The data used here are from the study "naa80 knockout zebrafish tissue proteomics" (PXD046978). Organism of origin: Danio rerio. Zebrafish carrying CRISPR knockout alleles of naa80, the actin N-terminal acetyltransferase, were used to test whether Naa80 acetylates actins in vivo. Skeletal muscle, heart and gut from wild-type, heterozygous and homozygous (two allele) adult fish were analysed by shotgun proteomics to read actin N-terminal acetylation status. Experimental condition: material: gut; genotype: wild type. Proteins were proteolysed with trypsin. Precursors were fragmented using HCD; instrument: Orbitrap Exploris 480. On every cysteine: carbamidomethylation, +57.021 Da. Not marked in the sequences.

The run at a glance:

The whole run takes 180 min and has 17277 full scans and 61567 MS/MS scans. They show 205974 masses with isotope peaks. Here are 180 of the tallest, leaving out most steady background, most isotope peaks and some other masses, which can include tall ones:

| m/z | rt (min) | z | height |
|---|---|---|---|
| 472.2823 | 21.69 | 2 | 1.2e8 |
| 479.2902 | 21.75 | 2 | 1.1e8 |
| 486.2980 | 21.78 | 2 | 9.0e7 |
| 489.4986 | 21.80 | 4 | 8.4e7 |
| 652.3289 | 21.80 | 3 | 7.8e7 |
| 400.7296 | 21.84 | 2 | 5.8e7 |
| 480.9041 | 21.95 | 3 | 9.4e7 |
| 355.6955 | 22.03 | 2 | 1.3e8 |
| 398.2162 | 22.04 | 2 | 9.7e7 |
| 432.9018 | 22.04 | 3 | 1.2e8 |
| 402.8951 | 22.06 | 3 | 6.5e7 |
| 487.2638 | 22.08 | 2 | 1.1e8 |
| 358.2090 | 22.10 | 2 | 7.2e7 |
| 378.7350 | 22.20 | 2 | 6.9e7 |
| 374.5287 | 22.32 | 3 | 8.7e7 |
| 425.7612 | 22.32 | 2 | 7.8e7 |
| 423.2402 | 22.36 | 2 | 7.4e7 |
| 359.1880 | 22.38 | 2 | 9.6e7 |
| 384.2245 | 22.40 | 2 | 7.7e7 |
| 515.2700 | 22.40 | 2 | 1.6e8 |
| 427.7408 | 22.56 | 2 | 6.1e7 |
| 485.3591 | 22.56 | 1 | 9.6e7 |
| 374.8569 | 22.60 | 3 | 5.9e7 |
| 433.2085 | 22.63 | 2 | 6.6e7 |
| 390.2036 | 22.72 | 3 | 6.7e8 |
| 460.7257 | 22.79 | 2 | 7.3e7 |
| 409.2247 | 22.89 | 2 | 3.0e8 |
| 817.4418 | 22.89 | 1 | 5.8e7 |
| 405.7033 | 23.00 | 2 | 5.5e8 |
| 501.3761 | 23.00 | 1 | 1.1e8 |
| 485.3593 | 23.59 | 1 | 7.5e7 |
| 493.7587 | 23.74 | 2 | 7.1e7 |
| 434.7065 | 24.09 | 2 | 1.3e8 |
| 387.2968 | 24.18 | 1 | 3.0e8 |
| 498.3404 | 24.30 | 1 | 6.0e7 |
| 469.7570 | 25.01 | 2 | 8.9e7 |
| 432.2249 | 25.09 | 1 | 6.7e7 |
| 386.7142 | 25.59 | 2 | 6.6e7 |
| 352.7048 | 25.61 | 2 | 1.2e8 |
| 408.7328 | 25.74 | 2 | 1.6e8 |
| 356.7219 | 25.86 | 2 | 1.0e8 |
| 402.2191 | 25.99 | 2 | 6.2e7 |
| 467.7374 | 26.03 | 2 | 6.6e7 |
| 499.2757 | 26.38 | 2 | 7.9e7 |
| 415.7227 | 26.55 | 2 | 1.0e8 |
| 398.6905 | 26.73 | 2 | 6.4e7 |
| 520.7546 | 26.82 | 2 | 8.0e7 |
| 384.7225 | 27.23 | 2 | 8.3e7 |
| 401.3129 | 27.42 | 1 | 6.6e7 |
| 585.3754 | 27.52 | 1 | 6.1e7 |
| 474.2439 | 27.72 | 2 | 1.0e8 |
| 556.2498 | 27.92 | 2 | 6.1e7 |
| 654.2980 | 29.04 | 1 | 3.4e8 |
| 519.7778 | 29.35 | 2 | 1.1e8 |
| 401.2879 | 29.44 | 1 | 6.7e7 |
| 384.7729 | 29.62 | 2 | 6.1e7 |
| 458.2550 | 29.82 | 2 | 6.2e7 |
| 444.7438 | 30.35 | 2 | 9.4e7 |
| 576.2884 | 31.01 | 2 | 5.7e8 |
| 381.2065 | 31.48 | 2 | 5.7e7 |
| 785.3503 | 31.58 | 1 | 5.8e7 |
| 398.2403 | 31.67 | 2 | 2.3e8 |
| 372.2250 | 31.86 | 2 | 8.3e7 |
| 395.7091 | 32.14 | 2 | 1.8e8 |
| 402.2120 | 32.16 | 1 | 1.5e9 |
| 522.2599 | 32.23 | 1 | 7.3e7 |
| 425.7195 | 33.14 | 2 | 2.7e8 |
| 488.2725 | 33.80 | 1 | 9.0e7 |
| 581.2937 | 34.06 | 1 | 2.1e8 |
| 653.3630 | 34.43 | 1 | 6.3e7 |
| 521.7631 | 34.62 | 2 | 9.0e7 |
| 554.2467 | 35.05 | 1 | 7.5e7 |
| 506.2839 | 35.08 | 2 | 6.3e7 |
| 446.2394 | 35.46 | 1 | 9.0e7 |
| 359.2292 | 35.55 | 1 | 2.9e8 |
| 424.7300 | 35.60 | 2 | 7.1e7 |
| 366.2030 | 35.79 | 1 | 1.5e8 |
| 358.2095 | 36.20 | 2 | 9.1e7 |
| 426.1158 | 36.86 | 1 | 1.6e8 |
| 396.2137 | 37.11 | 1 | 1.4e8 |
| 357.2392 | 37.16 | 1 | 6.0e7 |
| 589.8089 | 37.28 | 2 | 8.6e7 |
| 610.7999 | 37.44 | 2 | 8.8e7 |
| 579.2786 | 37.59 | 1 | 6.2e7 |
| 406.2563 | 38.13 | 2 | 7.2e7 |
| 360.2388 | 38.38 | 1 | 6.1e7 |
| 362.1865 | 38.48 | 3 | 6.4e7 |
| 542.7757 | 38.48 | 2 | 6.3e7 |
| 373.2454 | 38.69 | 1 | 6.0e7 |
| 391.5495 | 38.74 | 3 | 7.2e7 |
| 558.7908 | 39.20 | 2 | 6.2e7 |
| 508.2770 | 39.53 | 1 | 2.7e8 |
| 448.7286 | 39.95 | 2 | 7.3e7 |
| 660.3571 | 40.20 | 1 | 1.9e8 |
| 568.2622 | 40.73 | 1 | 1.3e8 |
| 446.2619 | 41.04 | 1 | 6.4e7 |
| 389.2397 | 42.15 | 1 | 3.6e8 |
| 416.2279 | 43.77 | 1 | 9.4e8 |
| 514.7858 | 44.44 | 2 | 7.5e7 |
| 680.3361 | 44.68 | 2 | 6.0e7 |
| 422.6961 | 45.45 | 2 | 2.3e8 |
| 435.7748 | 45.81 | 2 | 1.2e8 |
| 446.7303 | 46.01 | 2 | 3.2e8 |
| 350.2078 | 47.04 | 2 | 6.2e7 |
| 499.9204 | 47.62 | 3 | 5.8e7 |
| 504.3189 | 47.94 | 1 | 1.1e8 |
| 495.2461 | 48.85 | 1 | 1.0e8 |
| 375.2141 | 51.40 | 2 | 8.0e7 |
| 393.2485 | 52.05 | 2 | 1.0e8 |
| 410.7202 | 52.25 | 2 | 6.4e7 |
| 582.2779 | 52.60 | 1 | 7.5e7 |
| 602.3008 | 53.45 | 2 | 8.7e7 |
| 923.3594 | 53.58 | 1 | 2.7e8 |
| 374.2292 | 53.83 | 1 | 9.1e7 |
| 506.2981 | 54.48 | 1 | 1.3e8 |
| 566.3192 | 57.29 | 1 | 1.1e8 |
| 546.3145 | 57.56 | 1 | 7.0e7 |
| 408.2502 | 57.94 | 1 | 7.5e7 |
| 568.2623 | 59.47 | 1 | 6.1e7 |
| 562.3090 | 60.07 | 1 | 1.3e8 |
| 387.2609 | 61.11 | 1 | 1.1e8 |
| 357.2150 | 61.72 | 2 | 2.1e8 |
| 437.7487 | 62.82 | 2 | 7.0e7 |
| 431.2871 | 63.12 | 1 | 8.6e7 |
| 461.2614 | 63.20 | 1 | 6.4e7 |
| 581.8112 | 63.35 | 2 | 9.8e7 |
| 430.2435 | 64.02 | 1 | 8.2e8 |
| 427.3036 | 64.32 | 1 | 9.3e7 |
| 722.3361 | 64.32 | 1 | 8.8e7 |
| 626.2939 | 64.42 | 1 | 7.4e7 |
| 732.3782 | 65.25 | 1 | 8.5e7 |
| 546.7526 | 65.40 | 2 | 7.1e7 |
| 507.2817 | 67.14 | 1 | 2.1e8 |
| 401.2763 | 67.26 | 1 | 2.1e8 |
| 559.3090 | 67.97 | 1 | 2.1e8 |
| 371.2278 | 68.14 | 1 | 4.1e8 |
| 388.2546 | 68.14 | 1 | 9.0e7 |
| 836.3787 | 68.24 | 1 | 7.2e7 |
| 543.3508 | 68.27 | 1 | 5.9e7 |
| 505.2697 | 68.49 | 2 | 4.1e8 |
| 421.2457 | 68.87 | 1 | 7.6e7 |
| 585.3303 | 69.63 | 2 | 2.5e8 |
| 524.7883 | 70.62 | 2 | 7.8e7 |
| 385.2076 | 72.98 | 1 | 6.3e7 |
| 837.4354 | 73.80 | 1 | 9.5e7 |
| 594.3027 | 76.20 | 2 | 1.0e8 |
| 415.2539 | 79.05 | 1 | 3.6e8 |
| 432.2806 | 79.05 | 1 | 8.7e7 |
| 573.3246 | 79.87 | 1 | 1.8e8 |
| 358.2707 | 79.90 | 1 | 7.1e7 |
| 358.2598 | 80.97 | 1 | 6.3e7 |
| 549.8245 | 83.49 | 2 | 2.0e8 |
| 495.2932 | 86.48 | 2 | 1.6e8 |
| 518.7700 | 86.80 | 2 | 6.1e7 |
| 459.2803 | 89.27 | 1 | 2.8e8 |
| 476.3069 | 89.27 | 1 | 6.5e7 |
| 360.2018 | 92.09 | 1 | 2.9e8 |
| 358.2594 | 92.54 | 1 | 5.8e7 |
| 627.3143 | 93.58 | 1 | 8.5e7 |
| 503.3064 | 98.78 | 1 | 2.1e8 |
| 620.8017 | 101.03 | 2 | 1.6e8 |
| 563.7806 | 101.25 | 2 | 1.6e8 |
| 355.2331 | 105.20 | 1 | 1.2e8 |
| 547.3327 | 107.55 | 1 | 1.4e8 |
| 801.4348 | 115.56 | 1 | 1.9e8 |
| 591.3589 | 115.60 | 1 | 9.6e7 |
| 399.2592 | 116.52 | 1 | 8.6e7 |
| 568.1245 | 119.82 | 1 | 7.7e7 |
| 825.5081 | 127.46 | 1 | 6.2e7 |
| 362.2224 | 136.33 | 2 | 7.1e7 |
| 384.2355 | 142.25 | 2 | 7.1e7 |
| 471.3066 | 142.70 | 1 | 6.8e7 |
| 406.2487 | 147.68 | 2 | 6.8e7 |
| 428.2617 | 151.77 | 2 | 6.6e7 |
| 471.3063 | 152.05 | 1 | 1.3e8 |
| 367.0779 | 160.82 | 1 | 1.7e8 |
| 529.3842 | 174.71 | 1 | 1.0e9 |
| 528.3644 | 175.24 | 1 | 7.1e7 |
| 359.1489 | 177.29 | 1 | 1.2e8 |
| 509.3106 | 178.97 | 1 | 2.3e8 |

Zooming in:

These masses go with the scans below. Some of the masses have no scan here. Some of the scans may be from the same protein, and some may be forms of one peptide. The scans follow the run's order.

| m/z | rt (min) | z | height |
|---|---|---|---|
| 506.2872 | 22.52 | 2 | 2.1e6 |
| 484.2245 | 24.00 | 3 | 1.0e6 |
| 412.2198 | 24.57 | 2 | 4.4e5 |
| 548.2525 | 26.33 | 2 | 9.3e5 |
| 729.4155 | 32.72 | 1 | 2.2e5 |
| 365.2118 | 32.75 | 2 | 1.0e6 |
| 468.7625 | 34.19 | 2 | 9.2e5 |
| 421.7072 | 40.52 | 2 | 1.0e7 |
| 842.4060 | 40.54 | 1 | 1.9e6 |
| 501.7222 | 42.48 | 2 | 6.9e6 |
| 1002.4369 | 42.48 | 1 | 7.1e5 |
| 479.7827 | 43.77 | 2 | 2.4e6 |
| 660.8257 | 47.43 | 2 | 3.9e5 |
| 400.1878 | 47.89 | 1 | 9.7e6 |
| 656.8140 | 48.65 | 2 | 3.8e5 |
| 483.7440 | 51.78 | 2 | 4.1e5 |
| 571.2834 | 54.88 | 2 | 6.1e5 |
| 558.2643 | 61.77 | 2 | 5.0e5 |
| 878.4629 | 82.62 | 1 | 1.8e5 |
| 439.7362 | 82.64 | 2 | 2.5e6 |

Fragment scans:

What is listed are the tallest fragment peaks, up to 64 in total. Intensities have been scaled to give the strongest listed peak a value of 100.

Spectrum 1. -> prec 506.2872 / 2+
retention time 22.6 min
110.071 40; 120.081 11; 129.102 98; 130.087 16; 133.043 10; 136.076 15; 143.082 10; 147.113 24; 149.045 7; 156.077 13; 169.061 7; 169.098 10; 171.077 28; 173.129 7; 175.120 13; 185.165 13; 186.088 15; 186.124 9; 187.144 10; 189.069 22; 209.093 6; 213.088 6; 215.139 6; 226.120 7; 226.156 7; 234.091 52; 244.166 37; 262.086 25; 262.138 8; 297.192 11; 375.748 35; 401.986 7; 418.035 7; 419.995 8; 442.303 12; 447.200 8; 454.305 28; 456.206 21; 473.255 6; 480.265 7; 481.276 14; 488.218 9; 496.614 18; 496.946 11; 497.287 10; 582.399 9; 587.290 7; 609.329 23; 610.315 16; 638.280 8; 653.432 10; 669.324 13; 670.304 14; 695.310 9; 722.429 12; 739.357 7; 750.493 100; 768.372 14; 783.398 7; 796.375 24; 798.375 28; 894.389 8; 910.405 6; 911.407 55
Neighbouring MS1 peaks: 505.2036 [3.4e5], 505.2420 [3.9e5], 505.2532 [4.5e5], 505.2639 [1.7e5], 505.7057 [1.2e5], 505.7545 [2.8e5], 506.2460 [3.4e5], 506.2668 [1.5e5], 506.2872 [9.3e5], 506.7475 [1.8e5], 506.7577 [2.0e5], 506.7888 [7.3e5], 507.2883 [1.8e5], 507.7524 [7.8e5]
Top candidate: CTPAKPLPK (very high)
Protein: UDP-glucuronosyltransferase (ugt2b6, A8WGC1)
Annotated peaks: 129.102 -> y1-H2O, 130.087 -> y1-NH3, 133.043 -> a1, 147.113 -> y1, 226.156 -> y2-H2O, 234.091 -> a2, 244.166 -> y2, 262.086 -> b2, 297.192 -> int PAK, 375.748 -> y7++, 454.305 -> y4, 497.287 -> parent-H2O++, 582.399 -> y5, 653.432 -> y6, 750.493 -> y7

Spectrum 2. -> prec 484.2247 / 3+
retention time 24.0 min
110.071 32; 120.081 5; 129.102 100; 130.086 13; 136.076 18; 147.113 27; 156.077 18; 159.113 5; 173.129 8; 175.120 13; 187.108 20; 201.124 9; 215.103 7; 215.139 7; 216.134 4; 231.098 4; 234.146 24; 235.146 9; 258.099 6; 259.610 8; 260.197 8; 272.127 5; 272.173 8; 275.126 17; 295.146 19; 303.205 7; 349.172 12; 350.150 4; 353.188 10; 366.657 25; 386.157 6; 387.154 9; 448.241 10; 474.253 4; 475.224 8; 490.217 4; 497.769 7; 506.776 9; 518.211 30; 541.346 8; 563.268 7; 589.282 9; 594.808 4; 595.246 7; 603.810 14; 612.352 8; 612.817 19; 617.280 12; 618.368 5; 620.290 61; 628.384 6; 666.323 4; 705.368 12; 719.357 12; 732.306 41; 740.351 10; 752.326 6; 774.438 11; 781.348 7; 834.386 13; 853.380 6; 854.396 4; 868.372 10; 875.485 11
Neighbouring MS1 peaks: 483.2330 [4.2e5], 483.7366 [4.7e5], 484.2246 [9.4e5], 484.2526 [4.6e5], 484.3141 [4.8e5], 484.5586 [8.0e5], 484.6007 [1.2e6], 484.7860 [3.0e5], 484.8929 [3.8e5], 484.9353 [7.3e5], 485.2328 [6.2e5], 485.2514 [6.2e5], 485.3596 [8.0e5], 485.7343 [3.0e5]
Top candidate: HHEGGVDVGDVDSK (very high)
Protein: ATP-citrate synthase isoform X1 (aclya, A0AC58ILN4)
Annotated peaks: 110.071 -> imm. H, 129.102 -> y1-H2O, 130.086 -> y1-NH3, 147.113 -> y1, 187.108 -> int VD-CO, 215.103 -> int VD, 216.134 -> y2-H2O, 231.098 -> b4++, 234.146 -> y2, 259.610 -> b5++, 272.127 -> int GVD, 275.126 -> b2, 349.172 -> y3, 366.657 -> b7++, 386.157 -> b3-H2O, 387.154 -> int DVGD, 448.241 -> y4, 490.217 -> a5, 518.211 -> b5, 563.268 -> y5, 589.282 -> a6, 617.280 -> b6, 620.290 -> y6, 719.357 -> y7, 732.306 -> b7, 834.386 -> y8

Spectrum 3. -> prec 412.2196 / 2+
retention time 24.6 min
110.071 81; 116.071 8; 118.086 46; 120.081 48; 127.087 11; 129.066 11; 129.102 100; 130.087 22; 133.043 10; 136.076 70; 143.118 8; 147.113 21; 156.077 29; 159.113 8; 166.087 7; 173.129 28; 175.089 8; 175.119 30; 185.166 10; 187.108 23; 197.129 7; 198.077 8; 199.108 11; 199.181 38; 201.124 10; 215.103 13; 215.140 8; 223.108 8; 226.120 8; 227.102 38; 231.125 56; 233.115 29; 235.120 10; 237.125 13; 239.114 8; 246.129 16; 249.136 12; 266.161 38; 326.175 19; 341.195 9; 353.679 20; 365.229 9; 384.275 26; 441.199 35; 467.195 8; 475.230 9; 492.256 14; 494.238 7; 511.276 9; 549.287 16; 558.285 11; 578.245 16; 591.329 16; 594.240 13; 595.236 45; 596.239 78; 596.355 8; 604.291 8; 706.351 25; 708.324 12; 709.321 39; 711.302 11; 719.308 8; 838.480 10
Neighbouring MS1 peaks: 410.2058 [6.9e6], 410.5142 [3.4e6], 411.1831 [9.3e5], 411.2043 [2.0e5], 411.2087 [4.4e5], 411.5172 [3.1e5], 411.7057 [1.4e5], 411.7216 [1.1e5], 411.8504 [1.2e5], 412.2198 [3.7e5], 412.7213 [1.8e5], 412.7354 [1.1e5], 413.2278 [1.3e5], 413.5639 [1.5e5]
Top candidate: KHPEVDV (high)
Protein: ATP-citrate synthase isoform X1 (aclya, A0AC58ILN4)
Annotated peaks: 110.071 -> imm. H, 118.086 -> y1, 215.103 -> y2-H2O, 233.115 -> y2, 249.136 -> b2-NH3, 266.161 -> b2, 353.679 -> b6++, 441.199 -> int PEVD, 475.230 -> b4-NH3, 492.256 -> b4, 591.329 -> b5, 706.351 -> b6

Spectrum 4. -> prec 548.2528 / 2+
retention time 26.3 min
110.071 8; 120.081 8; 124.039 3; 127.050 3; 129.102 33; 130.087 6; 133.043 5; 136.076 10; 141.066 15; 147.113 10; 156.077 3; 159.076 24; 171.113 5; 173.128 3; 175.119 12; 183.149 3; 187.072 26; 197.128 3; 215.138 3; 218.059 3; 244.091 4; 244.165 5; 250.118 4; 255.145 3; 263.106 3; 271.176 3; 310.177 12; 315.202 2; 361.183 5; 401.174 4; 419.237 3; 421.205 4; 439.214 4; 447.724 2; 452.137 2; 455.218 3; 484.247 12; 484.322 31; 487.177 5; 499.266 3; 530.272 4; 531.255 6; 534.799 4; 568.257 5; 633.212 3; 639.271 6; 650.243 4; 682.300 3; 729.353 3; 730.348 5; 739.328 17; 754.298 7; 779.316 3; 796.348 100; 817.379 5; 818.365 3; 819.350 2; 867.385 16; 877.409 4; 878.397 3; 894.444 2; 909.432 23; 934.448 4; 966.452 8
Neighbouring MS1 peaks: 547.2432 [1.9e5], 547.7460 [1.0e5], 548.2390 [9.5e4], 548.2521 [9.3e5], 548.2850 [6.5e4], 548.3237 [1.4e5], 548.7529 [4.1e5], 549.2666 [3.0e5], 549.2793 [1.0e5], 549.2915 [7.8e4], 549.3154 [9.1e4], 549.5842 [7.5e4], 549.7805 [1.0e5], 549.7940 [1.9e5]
Top candidate: GEIGGNEEYK (very high)
Protein: ATP-citrate synthase isoform X1 (aclya, A0AC58ILN4)
Annotated peaks: 129.102 -> y1-H2O, 130.087 -> y1-NH3, 136.076 -> imm. Y, 147.113 -> y1, 159.076 -> a2, 171.113 -> int IG, 187.072 -> b2, 244.091 -> int NE, 310.177 -> y2, 421.205 -> y3-H2O, 439.214 -> y3, 455.218 -> y8++, 568.257 -> y4, 639.271 -> b7-H2O, 682.300 -> y5, 739.328 -> y6, 779.316 -> y7-NH3, 796.348 -> y7, 909.432 -> y8

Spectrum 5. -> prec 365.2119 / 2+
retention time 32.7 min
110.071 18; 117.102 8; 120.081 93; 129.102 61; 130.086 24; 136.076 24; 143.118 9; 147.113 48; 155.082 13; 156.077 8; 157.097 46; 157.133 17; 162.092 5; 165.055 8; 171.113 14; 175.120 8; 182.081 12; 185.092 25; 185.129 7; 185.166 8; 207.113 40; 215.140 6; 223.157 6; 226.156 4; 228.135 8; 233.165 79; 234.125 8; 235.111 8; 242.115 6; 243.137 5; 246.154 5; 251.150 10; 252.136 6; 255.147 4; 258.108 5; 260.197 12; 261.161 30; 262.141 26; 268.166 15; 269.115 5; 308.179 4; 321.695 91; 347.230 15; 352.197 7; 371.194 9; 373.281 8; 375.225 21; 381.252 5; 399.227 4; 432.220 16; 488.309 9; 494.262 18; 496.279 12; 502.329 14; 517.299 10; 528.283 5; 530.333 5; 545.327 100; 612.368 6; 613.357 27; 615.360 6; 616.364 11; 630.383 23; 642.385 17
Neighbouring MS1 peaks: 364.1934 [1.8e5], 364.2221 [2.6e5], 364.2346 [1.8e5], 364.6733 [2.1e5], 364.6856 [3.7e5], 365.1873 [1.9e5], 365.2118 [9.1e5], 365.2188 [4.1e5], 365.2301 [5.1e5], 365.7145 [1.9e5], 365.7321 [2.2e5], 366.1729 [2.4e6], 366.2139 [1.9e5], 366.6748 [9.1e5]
Top candidate: SPGLLDK (very high)
Protein: UDP-glucuronosyltransferase (ugt2b6, A8WGC1)
Annotated peaks: 129.102 -> y1-H2O, 130.086 -> y1-NH3, 147.113 -> y1, 157.097 -> a2, 185.092 -> b2, 242.115 -> b3, 262.141 -> y2, 268.166 -> int PGL, 321.695 -> y6++, 375.225 -> y3, 381.252 -> int PGLL, 399.227 -> int GLLD, 488.309 -> y4, 496.279 -> int PGLLD, 545.327 -> y5, 642.385 -> y6

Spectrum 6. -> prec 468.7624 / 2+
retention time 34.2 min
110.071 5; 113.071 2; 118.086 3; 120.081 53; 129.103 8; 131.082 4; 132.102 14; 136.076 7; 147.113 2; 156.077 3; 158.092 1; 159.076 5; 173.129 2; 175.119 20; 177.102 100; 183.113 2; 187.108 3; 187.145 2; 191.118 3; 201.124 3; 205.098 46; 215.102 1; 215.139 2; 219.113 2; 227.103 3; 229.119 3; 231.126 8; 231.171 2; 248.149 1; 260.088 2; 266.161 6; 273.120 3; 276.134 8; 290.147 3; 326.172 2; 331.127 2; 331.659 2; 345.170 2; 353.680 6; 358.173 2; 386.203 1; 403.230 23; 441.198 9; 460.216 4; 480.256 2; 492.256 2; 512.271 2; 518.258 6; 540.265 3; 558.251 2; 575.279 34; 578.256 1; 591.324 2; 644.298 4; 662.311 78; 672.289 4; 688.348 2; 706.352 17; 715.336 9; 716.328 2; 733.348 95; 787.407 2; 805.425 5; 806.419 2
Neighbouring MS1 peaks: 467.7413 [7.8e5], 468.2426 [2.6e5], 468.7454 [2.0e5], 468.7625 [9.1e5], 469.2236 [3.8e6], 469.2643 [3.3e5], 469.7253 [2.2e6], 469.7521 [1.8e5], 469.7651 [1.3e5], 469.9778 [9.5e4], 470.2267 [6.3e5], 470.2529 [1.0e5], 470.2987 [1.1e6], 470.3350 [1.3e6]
Against scan 3, this peptide measures about 113.09 Da heavier. Shared peaks include scan 3's b2, b4, b5, b6 and b6++. Shifted by that mass: that scan's y1 to 231.171 (y2 here).
Top candidate: KHPEVDVL (moderate)
Protein: ATP-citrate synthase isoform X1 (aclya, A0AC58ILN4), if the peptide is right
Annotated peaks: 110.071 -> imm. H, 132.102 -> y1, 231.171 -> y2, 248.149 -> b2-H2O, 266.161 -> b2, 345.170 -> b6-NH3++, 353.680 -> b6++, 492.256 -> b4, 591.324 -> b5, 688.348 -> b6-H2O, 706.352 -> b6, 787.407 -> b7-H2O, 805.425 -> b7

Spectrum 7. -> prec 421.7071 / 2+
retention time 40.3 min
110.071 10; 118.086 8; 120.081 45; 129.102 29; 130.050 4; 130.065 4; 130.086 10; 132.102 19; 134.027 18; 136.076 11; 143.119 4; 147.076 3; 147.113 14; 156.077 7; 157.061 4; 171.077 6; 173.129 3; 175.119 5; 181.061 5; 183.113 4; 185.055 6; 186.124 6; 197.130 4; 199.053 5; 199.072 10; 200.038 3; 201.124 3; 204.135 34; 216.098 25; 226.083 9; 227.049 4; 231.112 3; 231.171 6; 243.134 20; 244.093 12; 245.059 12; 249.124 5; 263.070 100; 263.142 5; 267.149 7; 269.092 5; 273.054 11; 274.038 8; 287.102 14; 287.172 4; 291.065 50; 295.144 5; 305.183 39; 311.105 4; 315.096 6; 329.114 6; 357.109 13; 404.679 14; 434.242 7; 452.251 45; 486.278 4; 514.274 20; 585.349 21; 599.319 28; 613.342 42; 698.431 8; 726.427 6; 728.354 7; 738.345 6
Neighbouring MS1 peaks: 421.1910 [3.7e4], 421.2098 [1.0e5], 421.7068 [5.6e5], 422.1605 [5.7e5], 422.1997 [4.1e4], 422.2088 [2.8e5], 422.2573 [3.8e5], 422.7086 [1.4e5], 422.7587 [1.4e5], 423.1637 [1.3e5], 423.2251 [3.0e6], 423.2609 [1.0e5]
Top candidate: NEFFTGK (very high)
Protein: Protein S100 (icn, Q6XG62)
Annotated peaks: 120.081 -> imm. F, 129.102 -> y1-H2O, 130.086 -> y1-NH3, 147.113 -> y1, 186.124 -> y2-H2O, 204.135 -> y2, 216.098 -> a2, 226.083 -> b2-H2O, 244.093 -> b2, 287.172 -> y3-H2O, 305.183 -> y3, 434.242 -> y4-H2O, 452.251 -> y4, 599.319 -> y5

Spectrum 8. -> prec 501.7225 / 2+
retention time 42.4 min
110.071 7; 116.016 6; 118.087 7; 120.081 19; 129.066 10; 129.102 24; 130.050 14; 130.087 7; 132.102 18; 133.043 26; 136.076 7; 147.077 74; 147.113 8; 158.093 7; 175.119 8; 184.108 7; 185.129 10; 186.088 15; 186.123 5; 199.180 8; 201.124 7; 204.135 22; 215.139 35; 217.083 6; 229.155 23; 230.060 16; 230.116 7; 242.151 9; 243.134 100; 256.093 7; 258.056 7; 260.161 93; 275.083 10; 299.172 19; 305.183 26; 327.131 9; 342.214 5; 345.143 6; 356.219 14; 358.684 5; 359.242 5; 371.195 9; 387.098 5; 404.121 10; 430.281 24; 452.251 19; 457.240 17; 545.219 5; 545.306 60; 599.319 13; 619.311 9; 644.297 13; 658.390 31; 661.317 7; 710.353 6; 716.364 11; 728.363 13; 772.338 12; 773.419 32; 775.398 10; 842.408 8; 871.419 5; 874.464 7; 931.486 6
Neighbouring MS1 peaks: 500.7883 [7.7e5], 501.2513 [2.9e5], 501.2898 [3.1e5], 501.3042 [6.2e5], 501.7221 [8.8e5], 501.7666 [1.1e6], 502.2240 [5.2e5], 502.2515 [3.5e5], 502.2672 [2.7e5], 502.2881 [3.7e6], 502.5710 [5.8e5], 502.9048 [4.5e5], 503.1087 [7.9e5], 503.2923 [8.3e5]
Relative to scan 7, this peptide measures about 160.03 Da heavier. The peaks in common include scan 7's y1, y2, y3, y4 and y5. Shifted by that mass: that scan's b2 to 404.121 (b3 here).
Top candidate: CNEFFTGK (very high)
Protein: Protein S100 (icn, Q6XG62)
Annotated peaks: 120.081 -> imm. F, 129.102 -> y1-H2O, 130.087 -> y1-NH3, 133.043 -> a1, 147.113 -> y1, 186.123 -> y2-H2O, 204.135 -> y2, 258.056 -> b2-NH3, 275.083 -> b2, 305.183 -> y3, 387.098 -> b3-NH3, 404.121 -> b3, 452.251 -> y4, 599.319 -> y5, 710.353 -> y6-H2O, 728.363 -> y6, 842.408 -> y7

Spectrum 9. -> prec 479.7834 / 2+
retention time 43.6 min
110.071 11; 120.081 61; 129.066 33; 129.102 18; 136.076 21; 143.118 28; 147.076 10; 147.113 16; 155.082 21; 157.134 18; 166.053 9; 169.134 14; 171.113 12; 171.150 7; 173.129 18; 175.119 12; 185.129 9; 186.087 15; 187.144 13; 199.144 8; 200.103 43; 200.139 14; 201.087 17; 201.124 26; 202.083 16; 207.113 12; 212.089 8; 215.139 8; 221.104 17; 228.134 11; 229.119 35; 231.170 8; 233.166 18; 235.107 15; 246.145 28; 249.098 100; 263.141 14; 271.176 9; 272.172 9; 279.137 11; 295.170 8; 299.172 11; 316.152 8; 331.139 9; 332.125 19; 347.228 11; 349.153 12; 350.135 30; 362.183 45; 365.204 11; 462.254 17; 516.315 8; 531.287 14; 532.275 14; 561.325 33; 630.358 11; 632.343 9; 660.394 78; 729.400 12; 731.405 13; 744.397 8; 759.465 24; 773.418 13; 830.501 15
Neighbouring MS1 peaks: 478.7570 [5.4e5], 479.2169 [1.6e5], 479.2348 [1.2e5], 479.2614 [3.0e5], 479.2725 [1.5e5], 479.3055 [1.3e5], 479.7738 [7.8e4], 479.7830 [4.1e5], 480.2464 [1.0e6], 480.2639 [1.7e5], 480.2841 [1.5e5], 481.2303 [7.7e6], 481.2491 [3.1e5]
Top candidate: GAAVVVDSIK (very high)
Protein: UDP-glucuronosyltransferase (ugt2b6, A8WGC1)
Annotated peaks: 129.066 -> b2, 129.102 -> y1-H2O, 147.113 -> y1, 200.103 -> b3, 271.176 -> a4, 299.172 -> b4, 316.152 -> int DSI, 347.228 -> y3, 462.254 -> y4, 561.325 -> y5, 660.394 -> y6, 759.465 -> y7, 830.501 -> y8

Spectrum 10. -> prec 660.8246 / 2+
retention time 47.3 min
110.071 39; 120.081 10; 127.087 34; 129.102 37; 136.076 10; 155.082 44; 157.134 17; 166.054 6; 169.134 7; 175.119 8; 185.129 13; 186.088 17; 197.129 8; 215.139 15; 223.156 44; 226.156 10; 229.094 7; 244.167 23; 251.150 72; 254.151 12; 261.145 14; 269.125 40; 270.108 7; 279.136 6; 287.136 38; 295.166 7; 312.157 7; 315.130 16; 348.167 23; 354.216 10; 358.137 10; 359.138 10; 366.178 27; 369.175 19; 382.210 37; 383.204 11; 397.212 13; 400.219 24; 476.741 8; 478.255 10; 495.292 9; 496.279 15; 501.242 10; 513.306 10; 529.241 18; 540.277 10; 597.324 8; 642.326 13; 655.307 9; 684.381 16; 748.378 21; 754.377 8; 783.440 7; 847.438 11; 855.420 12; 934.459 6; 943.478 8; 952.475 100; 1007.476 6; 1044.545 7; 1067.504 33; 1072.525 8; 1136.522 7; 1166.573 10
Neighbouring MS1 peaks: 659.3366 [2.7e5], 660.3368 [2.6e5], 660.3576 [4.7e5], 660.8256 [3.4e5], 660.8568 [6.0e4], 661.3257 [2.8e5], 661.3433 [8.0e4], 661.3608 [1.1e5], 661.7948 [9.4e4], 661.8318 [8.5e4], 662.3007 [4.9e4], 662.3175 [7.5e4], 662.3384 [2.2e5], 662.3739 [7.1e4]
Top candidate: GPVDPTVDTTYR (very high)
Protein: Beta-hexosaminidase (hexa, A0A8M9PGT9)
Annotated peaks: 127.087 -> a2, 136.076 -> imm. Y, 155.082 -> b2, 175.119 -> y1, 226.156 -> a3, 254.151 -> b3, 312.157 -> int PVD, 369.175 -> b4, 476.741 -> y8++, 540.277 -> y4, 655.307 -> y5, 754.377 -> y6, 855.420 -> y7, 934.459 -> y8-H2O, 952.475 -> y8, 1067.504 -> y9, 1166.573 -> y10

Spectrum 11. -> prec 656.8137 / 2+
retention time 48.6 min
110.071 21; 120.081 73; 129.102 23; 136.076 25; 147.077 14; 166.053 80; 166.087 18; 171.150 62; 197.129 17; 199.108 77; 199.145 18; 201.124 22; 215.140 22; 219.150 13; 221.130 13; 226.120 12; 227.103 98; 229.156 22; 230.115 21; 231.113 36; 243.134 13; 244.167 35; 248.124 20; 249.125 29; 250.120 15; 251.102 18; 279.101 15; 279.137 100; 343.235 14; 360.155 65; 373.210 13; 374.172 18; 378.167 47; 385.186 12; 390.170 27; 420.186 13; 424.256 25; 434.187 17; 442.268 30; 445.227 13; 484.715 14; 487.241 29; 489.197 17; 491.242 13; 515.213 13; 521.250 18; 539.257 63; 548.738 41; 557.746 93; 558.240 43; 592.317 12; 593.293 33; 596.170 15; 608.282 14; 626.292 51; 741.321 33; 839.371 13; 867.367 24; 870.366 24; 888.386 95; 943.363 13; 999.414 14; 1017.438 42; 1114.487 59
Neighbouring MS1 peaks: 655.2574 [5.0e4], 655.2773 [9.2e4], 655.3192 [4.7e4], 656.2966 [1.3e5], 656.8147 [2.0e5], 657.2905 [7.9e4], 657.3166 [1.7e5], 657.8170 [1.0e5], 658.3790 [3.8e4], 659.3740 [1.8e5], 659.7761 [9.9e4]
Top candidate: VVPEFDSPGHTQ (very high)
Protein: Beta-hexosaminidase (hexa, A0A8M9PGT9)
Annotated peaks: 110.071 -> imm. H, 120.081 -> imm. F, 147.077 -> y1, 171.150 -> a2, 199.145 -> b2, 230.115 -> y2-H2O, 248.124 -> y2, 374.172 -> int PEF, 385.186 -> y3, 489.197 -> int PEFD, 521.250 -> y5-H2O, 539.257 -> y5, 548.738 -> y10-H2O++, 557.746 -> y10++, 608.282 -> y6-H2O, 626.292 -> y6, 741.321 -> y7, 870.366 -> y8-H2O, 888.386 -> y8, 999.414 -> y9-H2O, 1017.438 -> y9, 1114.487 -> y10

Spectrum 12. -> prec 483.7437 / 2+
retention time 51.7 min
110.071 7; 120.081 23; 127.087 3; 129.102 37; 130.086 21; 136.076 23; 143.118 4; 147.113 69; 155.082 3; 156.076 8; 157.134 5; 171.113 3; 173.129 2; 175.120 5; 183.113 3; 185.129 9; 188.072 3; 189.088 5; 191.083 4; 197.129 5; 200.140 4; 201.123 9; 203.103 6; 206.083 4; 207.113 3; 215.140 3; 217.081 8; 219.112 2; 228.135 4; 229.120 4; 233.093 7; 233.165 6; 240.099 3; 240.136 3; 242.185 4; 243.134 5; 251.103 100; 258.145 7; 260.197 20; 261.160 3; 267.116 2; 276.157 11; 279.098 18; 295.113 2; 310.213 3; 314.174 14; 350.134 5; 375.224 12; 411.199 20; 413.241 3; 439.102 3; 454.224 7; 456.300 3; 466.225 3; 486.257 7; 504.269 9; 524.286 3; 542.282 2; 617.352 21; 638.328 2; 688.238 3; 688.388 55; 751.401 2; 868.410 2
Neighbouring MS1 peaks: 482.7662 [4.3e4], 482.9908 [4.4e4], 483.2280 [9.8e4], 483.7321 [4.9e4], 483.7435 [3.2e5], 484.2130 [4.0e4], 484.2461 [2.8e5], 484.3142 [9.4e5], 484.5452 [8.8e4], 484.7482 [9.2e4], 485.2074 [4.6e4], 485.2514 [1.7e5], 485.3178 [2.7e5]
Top candidate: DYALEVEK (very high)
Protein: ATP-citrate synthase isoform X1 (aclya, A0AC58ILN4)
Annotated peaks: 129.102 -> y1-H2O, 130.086 -> y1-NH3, 136.076 -> imm. Y, 147.113 -> y1, 157.134 -> int AL-CO, 185.129 -> int AL, 201.123 -> int EV-CO, 215.140 -> int LE-CO, 229.120 -> int EV, 243.134 -> int LE, 251.103 -> a2, 258.145 -> y2-H2O, 276.157 -> y2, 279.098 -> b2, 314.174 -> int ALE, 350.134 -> b3, 375.224 -> y3, 413.241 -> int ALEV, 486.257 -> y4-H2O, 504.269 -> y4, 617.352 -> y5, 688.388 -> y6

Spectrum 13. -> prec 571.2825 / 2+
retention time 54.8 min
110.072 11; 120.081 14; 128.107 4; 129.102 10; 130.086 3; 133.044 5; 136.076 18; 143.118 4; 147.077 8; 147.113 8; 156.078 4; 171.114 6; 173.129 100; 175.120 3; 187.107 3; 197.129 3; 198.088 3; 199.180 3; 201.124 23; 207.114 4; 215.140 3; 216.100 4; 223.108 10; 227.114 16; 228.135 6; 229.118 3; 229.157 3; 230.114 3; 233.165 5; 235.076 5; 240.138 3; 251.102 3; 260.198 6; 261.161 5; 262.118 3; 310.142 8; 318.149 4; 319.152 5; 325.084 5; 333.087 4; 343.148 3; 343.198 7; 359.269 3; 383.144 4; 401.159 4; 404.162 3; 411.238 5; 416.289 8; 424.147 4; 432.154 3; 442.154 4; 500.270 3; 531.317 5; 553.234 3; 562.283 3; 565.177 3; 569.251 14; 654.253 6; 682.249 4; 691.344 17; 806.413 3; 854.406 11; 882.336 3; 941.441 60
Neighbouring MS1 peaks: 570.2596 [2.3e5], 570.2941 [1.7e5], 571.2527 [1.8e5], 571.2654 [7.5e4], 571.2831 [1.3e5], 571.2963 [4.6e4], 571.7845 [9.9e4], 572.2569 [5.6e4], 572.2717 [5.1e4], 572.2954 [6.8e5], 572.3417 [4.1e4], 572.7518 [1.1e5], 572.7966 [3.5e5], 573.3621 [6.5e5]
Top candidate: SISYCDGVLK (very high)
Protein: UDP-glucuronosyltransferase (ugt2b6, A8WGC1)
Annotated peaks: 129.102 -> y1-H2O, 130.086 -> y1-NH3, 133.044 -> imm. C(cam), 136.076 -> imm. Y, 147.113 -> y1, 173.129 -> a2, 201.124 -> b2, 223.108 -> int SY-CO, 251.102 -> int SY, 260.198 -> y2, 333.087 -> int CDG, 359.269 -> y3, 416.289 -> y4, 432.154 -> int CDGV, 531.317 -> y5, 562.283 -> parent-H2O++, 691.344 -> y6, 854.406 -> y7, 941.441 -> y8

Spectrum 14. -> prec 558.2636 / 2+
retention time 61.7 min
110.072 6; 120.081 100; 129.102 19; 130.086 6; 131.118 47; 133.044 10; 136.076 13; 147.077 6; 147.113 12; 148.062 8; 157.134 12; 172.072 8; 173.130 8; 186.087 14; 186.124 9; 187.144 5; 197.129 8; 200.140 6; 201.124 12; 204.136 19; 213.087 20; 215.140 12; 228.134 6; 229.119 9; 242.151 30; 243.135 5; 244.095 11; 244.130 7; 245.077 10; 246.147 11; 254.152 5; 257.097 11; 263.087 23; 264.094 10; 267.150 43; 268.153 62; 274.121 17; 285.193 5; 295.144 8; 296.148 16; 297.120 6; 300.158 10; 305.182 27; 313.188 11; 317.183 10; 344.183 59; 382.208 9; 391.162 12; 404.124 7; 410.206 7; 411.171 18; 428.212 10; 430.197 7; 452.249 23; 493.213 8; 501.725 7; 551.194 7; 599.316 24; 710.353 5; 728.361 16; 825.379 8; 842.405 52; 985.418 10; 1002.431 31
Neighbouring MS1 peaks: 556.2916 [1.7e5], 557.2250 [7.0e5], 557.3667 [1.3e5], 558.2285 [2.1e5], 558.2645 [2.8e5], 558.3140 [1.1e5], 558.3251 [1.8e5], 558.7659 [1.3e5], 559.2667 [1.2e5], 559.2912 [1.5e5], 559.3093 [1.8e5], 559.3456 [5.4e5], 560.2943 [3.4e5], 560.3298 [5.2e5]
Against scan 8, this peptide measures about 113.08 Da heavier. Recurring here: that scan's y1, y2, y3, y4, y5, y6 and y7.
Top candidate: LCNEFFTGK (very high)
Protein: Protein S100 (icn, Q6XG62)
Annotated peaks: 120.081 -> imm. F, 129.102 -> y1-H2O, 130.086 -> y1-NH3, 133.044 -> imm. C(cam), 147.113 -> y1, 186.124 -> y2-H2O, 204.136 -> y2, 274.121 -> b2, 300.158 -> y5++, 305.182 -> y3, 391.162 -> int NEF, 404.124 -> int CNE, 452.249 -> y4, 493.213 -> y8-NH3++, 501.725 -> y8++, 551.194 -> int CNEF, 599.316 -> y5, 710.353 -> y6-H2O, 728.361 -> y6, 825.379 -> y7-NH3, 842.405 -> y7, 985.418 -> y8-NH3, 1002.431 -> y8

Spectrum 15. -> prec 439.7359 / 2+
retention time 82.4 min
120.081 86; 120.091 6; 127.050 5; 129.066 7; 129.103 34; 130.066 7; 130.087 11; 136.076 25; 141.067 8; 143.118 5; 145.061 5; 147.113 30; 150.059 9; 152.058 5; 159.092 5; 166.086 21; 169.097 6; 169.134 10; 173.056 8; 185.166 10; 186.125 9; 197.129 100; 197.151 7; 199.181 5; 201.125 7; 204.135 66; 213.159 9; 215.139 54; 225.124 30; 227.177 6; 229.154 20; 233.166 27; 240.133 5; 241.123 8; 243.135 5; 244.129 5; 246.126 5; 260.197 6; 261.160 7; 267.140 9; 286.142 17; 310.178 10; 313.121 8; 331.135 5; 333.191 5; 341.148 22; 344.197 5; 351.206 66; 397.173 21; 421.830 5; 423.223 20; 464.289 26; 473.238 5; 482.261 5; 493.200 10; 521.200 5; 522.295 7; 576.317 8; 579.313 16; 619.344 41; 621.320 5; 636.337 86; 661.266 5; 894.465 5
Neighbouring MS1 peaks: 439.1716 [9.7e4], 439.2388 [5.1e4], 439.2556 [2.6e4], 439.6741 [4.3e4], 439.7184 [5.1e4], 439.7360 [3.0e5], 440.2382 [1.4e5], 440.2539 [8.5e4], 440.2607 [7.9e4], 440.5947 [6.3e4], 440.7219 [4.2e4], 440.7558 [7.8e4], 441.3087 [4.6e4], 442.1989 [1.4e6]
Top candidate: ELGDIFGK (very high)
Protein: Protein S100 (icn, Q6XG62)
Annotated peaks: 120.081 -> imm. F, 129.103 -> y1-H2O, 130.087 -> y1-NH3, 145.061 -> int GD-CO, 147.113 -> y1, 173.056 -> int GD, 186.125 -> y2-H2O, 204.135 -> y2, 215.139 -> a2, 225.124 -> b2-H2O, 233.166 -> int IF-CO, 243.135 -> b2, 261.160 -> int IF, 286.142 -> int LGD, 333.191 -> y3-H2O, 351.206 -> y3, 397.173 -> b4-H2O, 464.289 -> y4, 579.313 -> y5, 636.337 -> y6

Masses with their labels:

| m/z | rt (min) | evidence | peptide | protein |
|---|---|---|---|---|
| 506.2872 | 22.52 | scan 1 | CTPAKPLPK | ugt2b6 |
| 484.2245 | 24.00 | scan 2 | HHEGGVDVGDVDSK | aclya |
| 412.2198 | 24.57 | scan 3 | KHPEVDV | aclya |
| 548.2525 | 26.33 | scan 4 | GEIGGNEEYK | aclya |
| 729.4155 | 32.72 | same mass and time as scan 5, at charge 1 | SPGLLDK | ugt2b6 |
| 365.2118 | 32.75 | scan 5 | SPGLLDK | ugt2b6 |
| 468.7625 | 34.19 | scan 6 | KHPEVDVL (uncertain) | aclya, if the peptide is right |
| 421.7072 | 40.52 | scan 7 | NEFFTGK | icn |
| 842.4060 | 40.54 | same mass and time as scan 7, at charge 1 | NEFFTGK | icn |
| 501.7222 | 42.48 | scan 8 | CNEFFTGK | icn |
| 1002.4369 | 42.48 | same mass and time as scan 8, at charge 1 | CNEFFTGK | icn |
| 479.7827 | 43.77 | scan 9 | GAAVVVDSIK | ugt2b6 |
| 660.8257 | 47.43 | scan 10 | GPVDPTVDTTYR | hexa |
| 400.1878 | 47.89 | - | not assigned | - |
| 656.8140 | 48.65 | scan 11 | VVPEFDSPGHTQ | hexa |
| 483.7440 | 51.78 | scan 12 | DYALEVEK | aclya |
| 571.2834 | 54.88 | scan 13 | SISYCDGVLK | ugt2b6 |
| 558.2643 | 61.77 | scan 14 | LCNEFFTGK | icn |
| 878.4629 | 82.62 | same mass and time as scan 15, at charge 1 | ELGDIFGK | icn |
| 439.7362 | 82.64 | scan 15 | ELGDIFGK | icn |

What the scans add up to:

- Scans 1, 5, 9 and 13: 4 peptides of UDP-glucuronosyltransferase (ugt2b6, A8WGC1). These scans cover residues 120-136, 278-286 and 406-415 of its 527 residues.
- Scans 2, 3, 4 and 12: 4 peptides of ATP-citrate synthase isoform X1 (aclya, A0AC58ILN4). These scans cover residues 135-148, 553-559, 708-717 and 996-1003 of its 1092 residues. Scan 6 may belong here too.
- Scans 7, 8, 14 and 15: 4 peptides of Protein S100 (icn, Q6XG62). These scans cover residues 42-49 and 86-94 of its 95 residues.
- Scans 10 and 11: 2 peptides of Beta-hexosaminidase (hexa, A0A8M9PGT9). These scans cover residues 258-269 and 293-304 of its 532 residues.